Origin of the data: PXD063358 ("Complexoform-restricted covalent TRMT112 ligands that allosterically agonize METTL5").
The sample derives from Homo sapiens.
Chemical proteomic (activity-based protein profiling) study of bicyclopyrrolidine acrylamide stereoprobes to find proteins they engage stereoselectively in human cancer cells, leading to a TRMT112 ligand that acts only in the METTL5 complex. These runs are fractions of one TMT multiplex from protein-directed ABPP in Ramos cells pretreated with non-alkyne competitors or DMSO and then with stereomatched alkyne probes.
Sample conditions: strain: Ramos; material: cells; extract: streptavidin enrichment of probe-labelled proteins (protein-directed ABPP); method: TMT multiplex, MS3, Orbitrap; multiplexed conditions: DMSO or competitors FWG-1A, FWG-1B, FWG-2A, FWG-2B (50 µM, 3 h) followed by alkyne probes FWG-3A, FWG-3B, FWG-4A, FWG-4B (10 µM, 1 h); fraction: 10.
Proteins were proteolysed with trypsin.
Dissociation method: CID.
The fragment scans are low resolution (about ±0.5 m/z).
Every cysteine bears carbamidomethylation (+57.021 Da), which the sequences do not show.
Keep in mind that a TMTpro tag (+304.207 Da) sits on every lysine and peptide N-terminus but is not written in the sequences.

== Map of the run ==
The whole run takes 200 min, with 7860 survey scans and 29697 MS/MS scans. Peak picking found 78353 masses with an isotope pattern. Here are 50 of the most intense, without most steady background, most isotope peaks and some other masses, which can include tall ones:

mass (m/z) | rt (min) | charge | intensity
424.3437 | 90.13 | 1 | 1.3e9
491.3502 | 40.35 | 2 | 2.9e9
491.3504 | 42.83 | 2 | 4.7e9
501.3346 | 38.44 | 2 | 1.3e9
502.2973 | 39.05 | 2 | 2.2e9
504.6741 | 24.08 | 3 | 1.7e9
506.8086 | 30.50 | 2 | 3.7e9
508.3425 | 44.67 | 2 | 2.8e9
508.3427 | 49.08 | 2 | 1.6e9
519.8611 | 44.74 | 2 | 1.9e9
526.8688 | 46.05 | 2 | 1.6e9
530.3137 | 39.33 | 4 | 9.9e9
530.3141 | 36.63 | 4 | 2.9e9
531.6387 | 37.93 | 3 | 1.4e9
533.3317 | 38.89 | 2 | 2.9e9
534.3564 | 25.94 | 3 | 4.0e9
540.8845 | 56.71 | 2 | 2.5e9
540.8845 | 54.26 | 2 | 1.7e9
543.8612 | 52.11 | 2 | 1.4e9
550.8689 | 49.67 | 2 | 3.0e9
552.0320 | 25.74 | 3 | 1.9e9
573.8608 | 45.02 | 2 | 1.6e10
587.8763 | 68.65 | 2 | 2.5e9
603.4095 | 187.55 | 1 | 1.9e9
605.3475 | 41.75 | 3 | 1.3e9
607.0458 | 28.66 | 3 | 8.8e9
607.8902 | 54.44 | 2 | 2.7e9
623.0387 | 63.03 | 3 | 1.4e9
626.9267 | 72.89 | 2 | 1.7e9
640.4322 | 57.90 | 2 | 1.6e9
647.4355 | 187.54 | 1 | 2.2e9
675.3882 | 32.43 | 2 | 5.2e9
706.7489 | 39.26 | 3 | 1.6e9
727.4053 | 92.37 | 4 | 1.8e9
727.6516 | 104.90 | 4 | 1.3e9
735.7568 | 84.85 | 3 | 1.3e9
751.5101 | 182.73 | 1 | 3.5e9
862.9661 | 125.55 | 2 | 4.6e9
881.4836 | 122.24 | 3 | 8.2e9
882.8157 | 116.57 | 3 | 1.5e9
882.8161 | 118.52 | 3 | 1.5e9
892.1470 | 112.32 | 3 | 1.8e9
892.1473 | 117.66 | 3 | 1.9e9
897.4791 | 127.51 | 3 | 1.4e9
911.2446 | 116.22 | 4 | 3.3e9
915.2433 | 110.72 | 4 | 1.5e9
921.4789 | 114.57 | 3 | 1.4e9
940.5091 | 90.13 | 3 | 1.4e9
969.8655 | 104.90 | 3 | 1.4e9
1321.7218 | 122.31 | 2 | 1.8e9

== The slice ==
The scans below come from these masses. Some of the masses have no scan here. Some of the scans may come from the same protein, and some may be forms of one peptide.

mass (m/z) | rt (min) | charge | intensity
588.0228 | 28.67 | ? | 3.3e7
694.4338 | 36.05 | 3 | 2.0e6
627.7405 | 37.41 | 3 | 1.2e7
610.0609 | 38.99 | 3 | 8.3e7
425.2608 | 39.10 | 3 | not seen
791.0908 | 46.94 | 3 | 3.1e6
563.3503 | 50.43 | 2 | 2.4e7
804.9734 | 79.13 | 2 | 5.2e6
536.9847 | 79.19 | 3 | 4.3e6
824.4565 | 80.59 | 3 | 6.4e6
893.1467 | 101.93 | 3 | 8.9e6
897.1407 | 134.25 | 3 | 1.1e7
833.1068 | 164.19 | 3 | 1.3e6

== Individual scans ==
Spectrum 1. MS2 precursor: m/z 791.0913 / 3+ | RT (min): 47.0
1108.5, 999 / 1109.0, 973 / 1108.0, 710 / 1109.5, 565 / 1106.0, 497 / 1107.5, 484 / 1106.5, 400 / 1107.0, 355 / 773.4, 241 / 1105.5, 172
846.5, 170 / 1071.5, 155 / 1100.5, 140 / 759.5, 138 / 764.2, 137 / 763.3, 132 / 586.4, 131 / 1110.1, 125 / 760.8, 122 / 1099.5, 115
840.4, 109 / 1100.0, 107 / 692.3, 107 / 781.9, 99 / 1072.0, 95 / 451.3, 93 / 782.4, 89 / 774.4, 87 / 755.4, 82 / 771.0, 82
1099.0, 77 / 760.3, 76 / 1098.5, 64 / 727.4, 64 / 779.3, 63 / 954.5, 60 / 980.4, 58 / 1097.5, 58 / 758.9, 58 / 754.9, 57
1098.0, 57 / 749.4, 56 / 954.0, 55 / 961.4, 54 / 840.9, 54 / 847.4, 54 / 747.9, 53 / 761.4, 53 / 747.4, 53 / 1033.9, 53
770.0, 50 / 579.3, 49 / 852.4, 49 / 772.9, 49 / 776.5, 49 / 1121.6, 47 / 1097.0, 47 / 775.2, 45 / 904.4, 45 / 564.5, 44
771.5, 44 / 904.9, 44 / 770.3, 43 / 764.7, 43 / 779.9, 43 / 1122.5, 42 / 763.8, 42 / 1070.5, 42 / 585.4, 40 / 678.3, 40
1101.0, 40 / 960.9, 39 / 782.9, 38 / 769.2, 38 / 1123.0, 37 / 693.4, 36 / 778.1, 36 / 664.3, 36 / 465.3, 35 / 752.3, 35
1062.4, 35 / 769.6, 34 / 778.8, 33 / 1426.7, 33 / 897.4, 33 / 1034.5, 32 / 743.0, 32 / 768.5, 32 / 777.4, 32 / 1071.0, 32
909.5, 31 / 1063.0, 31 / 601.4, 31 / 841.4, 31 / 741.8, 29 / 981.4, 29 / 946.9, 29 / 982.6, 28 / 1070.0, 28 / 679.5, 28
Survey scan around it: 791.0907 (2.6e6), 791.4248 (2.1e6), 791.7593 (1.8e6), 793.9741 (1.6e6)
Proposed peptides:
1) CNICGAQFNRPANLK | 0.99
Matched peaks:
ion	m/z
y1	451.3
b1	465.3
y2	564.5
b2	579.3
a3	664.3
y3	678.3
b3	692.3
b3 M+1	693.4
y4	749.4
y11^2	760.8
b10^2	763.3
y12^2	840.4
y5	846.5
b4	852.4
b5	909.5
b6	980.4
b6 M+1	981.4
y7-NH3	1099.5
b7	1108.5

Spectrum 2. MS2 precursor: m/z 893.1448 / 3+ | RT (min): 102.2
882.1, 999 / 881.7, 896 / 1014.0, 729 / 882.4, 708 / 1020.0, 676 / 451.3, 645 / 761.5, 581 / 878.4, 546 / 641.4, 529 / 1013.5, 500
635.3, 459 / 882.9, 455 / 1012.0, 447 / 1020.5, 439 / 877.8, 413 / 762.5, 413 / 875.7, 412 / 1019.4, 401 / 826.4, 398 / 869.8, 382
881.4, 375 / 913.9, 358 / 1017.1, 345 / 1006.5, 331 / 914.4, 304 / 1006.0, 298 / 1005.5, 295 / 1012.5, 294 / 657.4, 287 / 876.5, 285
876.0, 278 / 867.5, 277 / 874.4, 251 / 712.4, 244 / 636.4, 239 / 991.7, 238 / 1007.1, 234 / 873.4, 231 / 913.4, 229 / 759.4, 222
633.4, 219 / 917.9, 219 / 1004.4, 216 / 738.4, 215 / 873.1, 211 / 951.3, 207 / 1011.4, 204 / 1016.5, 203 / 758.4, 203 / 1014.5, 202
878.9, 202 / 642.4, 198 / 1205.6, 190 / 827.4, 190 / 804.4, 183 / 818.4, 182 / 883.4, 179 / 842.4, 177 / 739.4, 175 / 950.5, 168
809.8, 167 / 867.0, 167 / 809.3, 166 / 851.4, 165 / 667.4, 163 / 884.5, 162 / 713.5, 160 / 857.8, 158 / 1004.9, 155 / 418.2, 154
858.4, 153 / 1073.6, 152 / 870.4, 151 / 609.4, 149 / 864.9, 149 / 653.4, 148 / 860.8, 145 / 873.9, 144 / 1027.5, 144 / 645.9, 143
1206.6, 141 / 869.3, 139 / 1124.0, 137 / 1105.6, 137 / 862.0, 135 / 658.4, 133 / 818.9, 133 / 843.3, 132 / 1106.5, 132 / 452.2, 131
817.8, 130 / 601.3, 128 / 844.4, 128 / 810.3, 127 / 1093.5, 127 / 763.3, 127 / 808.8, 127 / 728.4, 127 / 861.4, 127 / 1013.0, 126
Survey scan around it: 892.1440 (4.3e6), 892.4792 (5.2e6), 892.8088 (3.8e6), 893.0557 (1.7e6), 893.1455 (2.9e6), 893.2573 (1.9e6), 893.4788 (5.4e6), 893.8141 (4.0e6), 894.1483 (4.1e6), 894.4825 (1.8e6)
Proposed peptides: no confident match

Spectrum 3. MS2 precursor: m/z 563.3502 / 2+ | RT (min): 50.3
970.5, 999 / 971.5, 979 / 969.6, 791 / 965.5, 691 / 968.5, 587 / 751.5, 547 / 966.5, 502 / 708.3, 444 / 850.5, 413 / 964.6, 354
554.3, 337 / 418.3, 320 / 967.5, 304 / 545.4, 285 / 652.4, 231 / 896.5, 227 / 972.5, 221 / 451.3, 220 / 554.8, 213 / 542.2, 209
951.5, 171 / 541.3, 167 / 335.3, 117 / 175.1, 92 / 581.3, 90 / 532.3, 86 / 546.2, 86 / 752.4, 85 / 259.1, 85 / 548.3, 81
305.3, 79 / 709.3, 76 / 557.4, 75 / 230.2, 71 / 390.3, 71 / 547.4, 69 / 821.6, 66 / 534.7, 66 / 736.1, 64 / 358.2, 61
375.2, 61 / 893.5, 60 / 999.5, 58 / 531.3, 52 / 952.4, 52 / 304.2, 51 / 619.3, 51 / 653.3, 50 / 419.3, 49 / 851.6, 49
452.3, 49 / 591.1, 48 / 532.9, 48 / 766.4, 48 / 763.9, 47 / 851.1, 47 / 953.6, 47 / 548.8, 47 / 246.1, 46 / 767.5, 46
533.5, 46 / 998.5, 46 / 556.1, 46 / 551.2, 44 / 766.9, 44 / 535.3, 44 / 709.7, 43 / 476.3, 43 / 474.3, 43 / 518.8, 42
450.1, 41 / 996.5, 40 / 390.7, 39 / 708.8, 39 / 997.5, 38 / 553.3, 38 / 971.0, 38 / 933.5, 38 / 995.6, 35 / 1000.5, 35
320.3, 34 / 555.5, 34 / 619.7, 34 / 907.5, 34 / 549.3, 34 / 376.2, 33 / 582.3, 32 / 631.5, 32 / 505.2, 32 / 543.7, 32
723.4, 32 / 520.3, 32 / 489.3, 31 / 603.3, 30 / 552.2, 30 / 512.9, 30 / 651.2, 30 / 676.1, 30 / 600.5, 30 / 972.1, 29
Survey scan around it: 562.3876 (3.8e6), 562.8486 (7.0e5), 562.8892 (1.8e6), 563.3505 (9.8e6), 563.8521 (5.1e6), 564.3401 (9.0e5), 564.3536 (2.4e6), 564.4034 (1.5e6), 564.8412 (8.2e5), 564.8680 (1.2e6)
Proposed peptides:
1) LYAVVTR | 0.99
Matched peaks:
ion	m/z
y1	175.1
y2-NH3	259.1
y3-NH3	358.2
y3	375.2
a1	390.3
b1	418.3
b1 M+1	419.3
y4	474.3
y5	545.4
y5 M+1	546.2
a2	553.3
prec-H2O^2	554.3
b2	581.3
b2 M+1	582.3
b3	652.4
b3 M+1	653.3
y6	708.3
b4	751.5
b4 M+1	752.4
b5	850.5
b6-H2O	933.5
b6	951.5
b6 M+1	952.4

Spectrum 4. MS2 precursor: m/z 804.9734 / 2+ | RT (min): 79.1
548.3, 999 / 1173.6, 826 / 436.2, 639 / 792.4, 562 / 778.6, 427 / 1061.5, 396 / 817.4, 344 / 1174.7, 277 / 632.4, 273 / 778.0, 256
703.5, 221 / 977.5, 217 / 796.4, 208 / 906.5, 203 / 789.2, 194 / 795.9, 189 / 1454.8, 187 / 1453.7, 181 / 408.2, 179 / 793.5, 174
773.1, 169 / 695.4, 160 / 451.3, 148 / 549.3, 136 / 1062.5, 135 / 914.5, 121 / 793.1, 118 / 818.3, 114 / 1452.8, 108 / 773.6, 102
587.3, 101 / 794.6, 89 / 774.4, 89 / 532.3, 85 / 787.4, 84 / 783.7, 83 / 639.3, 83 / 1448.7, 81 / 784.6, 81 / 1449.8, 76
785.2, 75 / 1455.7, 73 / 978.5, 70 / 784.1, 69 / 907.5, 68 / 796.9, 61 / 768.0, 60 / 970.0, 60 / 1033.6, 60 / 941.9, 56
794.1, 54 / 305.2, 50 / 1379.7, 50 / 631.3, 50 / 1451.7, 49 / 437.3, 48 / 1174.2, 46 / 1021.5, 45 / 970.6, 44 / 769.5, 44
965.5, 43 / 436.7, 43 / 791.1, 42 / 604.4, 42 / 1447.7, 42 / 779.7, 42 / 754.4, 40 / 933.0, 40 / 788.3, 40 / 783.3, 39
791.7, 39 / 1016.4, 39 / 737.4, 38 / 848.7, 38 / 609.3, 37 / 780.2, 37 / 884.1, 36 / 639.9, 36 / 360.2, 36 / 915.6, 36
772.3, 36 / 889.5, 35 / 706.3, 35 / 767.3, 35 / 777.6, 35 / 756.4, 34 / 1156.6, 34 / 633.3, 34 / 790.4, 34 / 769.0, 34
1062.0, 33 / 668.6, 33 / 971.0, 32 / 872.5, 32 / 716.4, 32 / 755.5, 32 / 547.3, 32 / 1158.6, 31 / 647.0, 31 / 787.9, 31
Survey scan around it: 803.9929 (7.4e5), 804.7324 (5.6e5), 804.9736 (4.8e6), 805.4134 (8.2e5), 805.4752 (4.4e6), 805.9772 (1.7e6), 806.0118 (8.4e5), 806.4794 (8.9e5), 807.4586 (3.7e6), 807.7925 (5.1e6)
Proposed peptides:
1) MPVANPFPK | 0.99
Matched peaks:
ion	m/z
a1	408.2
b1	436.2
y1	451.3
y2	548.3
y2 M+1	549.3
y8^2	587.3
a3	604.4
b3	632.4
b3 M+1	633.3
y3	695.4
b4	703.5
y4	792.4
prec-H2O^2	795.9
b5	817.4
b5 M+1	818.3
y5-NH3	889.5
y5	906.5
y5 M+1	907.5
b6	914.5
b6 M+1	915.6
y6	977.5
y6 M+1	978.5
a7	1033.6
b7	1061.5
b8	1158.6
y8	1173.6

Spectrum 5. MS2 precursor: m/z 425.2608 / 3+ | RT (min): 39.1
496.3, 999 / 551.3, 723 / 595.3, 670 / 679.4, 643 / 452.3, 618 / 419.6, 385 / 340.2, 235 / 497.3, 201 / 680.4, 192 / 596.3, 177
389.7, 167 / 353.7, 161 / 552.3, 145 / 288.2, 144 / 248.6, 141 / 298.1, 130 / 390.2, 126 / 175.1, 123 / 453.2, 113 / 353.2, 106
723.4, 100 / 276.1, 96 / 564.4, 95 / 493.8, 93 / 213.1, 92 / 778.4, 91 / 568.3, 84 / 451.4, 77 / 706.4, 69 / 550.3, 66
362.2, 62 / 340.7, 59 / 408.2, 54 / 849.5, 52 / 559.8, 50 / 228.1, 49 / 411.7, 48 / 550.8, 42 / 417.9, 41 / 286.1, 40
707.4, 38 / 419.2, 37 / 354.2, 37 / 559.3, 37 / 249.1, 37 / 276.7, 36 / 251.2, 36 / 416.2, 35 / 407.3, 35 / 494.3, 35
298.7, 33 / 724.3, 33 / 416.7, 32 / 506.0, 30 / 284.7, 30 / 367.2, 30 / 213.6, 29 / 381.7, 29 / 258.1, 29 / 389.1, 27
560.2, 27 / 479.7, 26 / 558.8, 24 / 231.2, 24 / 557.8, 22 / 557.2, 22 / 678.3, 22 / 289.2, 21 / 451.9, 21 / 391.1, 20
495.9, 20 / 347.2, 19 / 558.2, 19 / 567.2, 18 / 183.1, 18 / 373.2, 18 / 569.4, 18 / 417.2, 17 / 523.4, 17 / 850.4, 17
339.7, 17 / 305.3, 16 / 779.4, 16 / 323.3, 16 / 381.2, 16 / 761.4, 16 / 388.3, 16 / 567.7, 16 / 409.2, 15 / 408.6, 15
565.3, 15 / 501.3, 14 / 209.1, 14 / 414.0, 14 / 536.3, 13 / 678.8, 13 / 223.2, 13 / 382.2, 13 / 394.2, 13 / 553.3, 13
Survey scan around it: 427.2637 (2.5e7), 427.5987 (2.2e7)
Proposed peptides:
1) FVQVAHLR | 0.99
Matched peaks:
ion	m/z
y1	175.1
y3^2	213.1
y4^2	248.6
y2	288.2
y5^2	298.1
b3^2	340.2
y6^2	362.2
b4^2	389.7
y3-NH3	408.2
y7^2	411.7
prec-H2O^3	419.6
b1	452.3
b1 M+1	453.2
b6^2	493.8
y4	496.3
y4 M+1	497.3
b7^2	550.3
b2	551.3
b2 M+1	552.3
y5	595.3
y5 M+1	596.3
b3	679.4
b3 M+1	680.4
y6	723.4
y6 M+1	724.3
b4	778.4
b4 M+1	779.4
b5	849.5
b5 M+1	850.4

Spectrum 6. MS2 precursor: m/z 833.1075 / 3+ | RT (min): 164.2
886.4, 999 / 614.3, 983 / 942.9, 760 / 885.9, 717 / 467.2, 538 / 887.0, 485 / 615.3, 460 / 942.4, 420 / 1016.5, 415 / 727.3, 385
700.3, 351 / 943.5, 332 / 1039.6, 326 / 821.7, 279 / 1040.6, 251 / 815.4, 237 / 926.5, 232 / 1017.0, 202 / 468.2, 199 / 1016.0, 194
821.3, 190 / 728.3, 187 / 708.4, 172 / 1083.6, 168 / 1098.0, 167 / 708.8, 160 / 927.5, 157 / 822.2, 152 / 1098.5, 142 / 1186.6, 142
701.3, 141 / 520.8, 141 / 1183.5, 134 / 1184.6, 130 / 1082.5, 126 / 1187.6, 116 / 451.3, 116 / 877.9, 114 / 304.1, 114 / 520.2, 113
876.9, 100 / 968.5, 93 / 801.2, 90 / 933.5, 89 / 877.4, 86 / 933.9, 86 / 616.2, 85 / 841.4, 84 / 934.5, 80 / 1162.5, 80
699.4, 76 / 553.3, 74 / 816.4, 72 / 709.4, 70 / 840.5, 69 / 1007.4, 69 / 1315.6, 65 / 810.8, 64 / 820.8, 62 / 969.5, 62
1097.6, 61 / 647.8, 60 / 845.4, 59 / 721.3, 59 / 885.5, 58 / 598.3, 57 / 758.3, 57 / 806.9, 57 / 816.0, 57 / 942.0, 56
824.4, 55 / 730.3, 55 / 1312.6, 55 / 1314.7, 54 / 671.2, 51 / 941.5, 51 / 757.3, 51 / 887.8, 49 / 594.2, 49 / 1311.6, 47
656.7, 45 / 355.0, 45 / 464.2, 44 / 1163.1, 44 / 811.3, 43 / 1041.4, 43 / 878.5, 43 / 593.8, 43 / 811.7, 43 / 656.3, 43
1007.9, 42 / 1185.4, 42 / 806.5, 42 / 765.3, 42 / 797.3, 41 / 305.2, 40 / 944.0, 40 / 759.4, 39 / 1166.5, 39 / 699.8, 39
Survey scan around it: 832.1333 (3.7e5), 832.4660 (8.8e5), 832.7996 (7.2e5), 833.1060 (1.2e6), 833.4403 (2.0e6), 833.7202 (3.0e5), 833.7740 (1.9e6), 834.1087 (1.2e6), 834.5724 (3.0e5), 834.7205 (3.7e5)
Proposed peptides:
1) TFFPEIFQTNQLLFYER | 0.99
Matched peaks:
ion	m/z
y2	304.1
y3	467.2
y3 M+1	468.2
b6^2	520.2
b2	553.3
y4	614.3
y4 M+1	615.3
y10^2	656.3
b3	700.3
b3 M+1	701.3
b9^2	708.4
y5	727.3
y5 M+1	728.3
b4	797.3
y6	840.5
b12-H2O^2	876.9
b12^2	886.4
b5	926.5
b5 M+1	927.5
b13-H2O^2	933.5
b13^2	942.9
y7	968.5
y7 M+1	969.5
b14^2	1016.5
b6	1039.6
b6 M+1	1040.6
y8	1082.5
b15^2	1098.0
y9-NH3	1166.5
y9	1183.5
b7	1186.6
b7 M+1	1187.6
y10	1311.6
b8	1314.7

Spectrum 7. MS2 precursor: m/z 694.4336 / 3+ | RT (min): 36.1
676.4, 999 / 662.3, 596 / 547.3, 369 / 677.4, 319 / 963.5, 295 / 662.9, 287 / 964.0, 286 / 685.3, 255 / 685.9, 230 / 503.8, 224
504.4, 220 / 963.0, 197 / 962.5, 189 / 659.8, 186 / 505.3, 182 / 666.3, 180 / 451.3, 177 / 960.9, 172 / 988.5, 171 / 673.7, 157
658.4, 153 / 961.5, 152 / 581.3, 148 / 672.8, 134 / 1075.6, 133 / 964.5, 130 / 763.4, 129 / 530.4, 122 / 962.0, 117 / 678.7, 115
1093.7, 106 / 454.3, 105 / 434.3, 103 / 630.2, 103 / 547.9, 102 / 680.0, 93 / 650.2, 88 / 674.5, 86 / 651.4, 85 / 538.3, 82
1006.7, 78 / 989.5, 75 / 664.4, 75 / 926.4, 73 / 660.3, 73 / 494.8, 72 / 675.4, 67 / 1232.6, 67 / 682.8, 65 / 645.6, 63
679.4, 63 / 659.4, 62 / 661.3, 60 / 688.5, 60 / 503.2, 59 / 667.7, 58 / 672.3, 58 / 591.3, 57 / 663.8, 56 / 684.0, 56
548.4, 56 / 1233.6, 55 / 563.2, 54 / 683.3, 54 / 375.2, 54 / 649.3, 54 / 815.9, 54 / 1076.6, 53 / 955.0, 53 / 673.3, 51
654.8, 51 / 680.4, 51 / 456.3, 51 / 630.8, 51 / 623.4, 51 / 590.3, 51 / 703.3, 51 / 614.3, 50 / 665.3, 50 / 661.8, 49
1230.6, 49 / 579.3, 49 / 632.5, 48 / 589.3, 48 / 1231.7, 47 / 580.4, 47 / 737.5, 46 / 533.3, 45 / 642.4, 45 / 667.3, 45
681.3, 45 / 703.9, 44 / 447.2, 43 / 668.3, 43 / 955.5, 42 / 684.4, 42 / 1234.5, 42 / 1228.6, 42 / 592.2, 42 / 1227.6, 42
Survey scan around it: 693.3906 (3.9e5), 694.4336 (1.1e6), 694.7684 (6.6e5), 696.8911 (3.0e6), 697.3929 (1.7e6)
Proposed peptides:
1) KGLVSPQSPQK | 0.99
Matched peaks:
ion	m/z
y1-NH3	434.3
y1	451.3
b3^2	454.3
b4^2	503.8
y7^2 or b5-H2O^2	538.3
b5^2	547.3
y3-H2O	658.4
b7^2	659.8
y10^2	672.8
y3	676.4
y3 M+1	677.4
b1	737.5
y4	763.4
y6	988.5
y6 M+1	989.5
b4	1006.7
y7	1075.6
y7 M+1	1076.6
b5	1093.7

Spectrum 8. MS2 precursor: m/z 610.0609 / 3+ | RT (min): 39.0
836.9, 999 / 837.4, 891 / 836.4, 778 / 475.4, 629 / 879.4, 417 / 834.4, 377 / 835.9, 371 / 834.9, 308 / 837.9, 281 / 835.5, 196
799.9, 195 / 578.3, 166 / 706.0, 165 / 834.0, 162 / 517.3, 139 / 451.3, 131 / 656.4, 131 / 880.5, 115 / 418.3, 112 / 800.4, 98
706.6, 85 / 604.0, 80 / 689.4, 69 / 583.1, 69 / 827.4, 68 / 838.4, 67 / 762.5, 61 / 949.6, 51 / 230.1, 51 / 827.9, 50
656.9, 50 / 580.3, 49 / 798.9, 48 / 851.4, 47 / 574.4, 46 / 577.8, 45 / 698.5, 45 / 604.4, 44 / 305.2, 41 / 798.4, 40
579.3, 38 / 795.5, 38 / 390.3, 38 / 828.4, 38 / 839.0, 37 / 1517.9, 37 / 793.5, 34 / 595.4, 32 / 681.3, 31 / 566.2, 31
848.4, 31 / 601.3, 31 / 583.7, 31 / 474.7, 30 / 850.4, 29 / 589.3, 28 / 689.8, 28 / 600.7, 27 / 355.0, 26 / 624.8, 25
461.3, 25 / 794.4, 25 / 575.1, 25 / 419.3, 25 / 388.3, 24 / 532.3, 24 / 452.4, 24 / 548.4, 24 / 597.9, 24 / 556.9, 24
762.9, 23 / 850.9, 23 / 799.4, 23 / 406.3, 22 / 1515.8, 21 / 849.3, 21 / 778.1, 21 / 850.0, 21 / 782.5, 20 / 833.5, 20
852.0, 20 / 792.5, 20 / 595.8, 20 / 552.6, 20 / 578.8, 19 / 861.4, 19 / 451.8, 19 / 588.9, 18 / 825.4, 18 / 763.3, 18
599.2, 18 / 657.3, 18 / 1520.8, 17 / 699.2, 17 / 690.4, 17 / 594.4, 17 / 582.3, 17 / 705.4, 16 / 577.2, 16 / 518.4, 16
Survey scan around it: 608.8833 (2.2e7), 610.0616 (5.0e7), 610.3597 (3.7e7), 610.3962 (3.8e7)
Proposed peptides:
1) LVKPTTEK | 0.99
Matched peaks:
ion	m/z
a1	390.3
b1	418.3
b1 M+1	419.3
y1	451.3
b3^2	475.4
b2	517.3
b2 M+1	518.4
b5^2	574.4
y2	580.3
y6^2	656.4
y3	681.3
b7^2	689.4
y7^2	706.0
y4	782.5
y5	879.4
y5 M+1	880.5
b3	949.6

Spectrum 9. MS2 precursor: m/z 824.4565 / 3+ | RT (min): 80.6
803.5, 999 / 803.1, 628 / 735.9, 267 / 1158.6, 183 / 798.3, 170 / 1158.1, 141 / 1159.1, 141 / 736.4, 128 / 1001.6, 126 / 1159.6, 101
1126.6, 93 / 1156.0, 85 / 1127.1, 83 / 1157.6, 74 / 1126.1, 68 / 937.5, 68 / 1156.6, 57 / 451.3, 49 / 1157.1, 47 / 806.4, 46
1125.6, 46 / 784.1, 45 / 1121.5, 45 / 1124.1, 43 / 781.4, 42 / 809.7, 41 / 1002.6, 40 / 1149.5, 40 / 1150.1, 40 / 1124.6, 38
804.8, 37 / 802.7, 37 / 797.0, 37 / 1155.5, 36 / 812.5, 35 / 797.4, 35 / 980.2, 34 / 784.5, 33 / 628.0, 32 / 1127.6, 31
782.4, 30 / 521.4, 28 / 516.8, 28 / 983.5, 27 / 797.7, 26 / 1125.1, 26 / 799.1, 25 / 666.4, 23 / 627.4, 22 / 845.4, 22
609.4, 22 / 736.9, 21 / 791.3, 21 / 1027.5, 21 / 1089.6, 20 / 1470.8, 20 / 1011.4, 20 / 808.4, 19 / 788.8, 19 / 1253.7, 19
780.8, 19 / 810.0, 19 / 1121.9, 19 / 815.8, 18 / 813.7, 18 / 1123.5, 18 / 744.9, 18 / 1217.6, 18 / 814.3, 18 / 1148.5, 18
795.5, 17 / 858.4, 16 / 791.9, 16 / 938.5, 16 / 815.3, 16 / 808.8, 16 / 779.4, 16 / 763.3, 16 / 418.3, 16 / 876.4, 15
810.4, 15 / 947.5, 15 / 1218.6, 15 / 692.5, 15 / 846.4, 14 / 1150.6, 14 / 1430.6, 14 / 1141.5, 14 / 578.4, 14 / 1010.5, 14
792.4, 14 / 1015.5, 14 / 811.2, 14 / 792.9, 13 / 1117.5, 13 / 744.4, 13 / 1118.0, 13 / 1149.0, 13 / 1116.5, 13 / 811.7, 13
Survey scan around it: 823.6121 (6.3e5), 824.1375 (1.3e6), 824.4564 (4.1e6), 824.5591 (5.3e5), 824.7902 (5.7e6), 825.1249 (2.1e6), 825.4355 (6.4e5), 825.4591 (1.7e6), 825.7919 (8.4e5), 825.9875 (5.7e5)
Proposed peptides:
1) CLANLRPLLDSGTM(ox)GTK | 0.85
2) anything else | 0.15
Matched peaks:
ion	m/z
y1	451.3
y3	609.4
b10^2	735.9
y12^2	798.3
y7-H2O	983.5
y7	1001.6
y7 M+1	1002.6
b10	1470.8

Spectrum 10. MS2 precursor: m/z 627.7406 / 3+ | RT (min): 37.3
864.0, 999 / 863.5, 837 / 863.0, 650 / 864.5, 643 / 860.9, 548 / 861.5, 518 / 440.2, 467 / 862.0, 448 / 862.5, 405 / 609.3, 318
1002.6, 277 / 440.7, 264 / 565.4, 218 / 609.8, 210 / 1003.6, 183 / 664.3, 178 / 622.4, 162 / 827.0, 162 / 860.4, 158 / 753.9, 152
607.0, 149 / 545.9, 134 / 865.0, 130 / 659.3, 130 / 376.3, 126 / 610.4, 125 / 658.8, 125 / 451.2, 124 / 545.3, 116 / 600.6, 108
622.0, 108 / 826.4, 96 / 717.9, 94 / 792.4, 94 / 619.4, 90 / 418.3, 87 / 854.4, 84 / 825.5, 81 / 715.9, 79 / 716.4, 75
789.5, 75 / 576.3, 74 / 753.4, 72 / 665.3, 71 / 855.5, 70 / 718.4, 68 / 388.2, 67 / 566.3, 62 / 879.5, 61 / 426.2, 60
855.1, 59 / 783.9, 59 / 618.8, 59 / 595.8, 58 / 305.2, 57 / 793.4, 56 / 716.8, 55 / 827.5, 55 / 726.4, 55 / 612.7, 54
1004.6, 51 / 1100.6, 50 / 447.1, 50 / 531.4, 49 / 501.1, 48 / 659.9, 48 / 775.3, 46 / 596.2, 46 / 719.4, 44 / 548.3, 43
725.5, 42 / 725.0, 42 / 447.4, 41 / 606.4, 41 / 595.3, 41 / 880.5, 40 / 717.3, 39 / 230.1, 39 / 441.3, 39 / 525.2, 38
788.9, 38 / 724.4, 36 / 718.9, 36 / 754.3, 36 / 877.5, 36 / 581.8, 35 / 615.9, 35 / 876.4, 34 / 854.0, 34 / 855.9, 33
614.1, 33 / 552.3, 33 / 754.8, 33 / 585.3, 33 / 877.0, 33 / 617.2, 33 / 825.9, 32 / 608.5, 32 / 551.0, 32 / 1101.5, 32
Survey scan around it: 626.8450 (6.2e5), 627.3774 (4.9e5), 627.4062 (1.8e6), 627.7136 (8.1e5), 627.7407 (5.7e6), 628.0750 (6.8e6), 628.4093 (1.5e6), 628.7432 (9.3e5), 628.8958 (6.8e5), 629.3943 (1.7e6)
Proposed peptides:
1) AAKPLQVNK | 0.99
Matched peaks:
ion	m/z
b1	376.3
b3^2	440.2
b2	447.1
y1	451.2
b5^2	545.3
y2	565.4
y2 M+1	566.3
b6-H2O^2	600.6
b6^2	609.3
prec-H2O^3	622.0
b7^2	659.3
y3	664.3
y3 M+1	665.3
y7^2	717.9
y8^2	753.9
y4	792.4
y4 M+1	793.4
b3-H2O	861.5
b3	879.5
b3 M+1	880.5
y6	1002.6
y6 M+1	1003.6

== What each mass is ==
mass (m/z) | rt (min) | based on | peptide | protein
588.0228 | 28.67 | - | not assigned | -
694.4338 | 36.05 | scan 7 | KGLVSPQSPQK | BCL6
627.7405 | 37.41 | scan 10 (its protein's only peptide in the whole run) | AAKPLQVNK | VRK3 (rests on one peptide)
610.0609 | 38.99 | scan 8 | LVKPTTEK | UBA6
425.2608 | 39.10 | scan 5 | FVQVAHLR | BCL6 (or a close relative)
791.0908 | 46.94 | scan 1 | CNICGAQFNRPANLK | BCL6
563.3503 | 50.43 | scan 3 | LYAVVTR | LYN
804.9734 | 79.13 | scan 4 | MPVANPFPK | BCL6
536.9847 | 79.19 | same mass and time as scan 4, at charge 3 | MPVANPFPK | BCL6
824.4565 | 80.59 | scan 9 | CLANLRPLLDSGTM(ox)GTK | UBA6
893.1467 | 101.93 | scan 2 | not assigned | -
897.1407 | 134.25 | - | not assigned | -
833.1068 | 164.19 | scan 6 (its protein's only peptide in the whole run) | TFFPEIFQTNQLLFYER | SHCBP1 (rests on one peptide)

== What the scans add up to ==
- Scans 1, 4, 5 and 7: 4 peptides of B-cell lymphoma 6 protein (BCL6, P41182). These scans cover residues 218-226, 326-336, 576-590 and 611-618 of its 706 residues. 1 of the peptides could also come from a close relative.
- Scans 8 and 9: 2 peptides of Ubiquitin-like modifier-activating enzyme 6 (UBA6, A0AVT1). These scans cover residues 581-597 and 1012-1019 of its 1052 residues.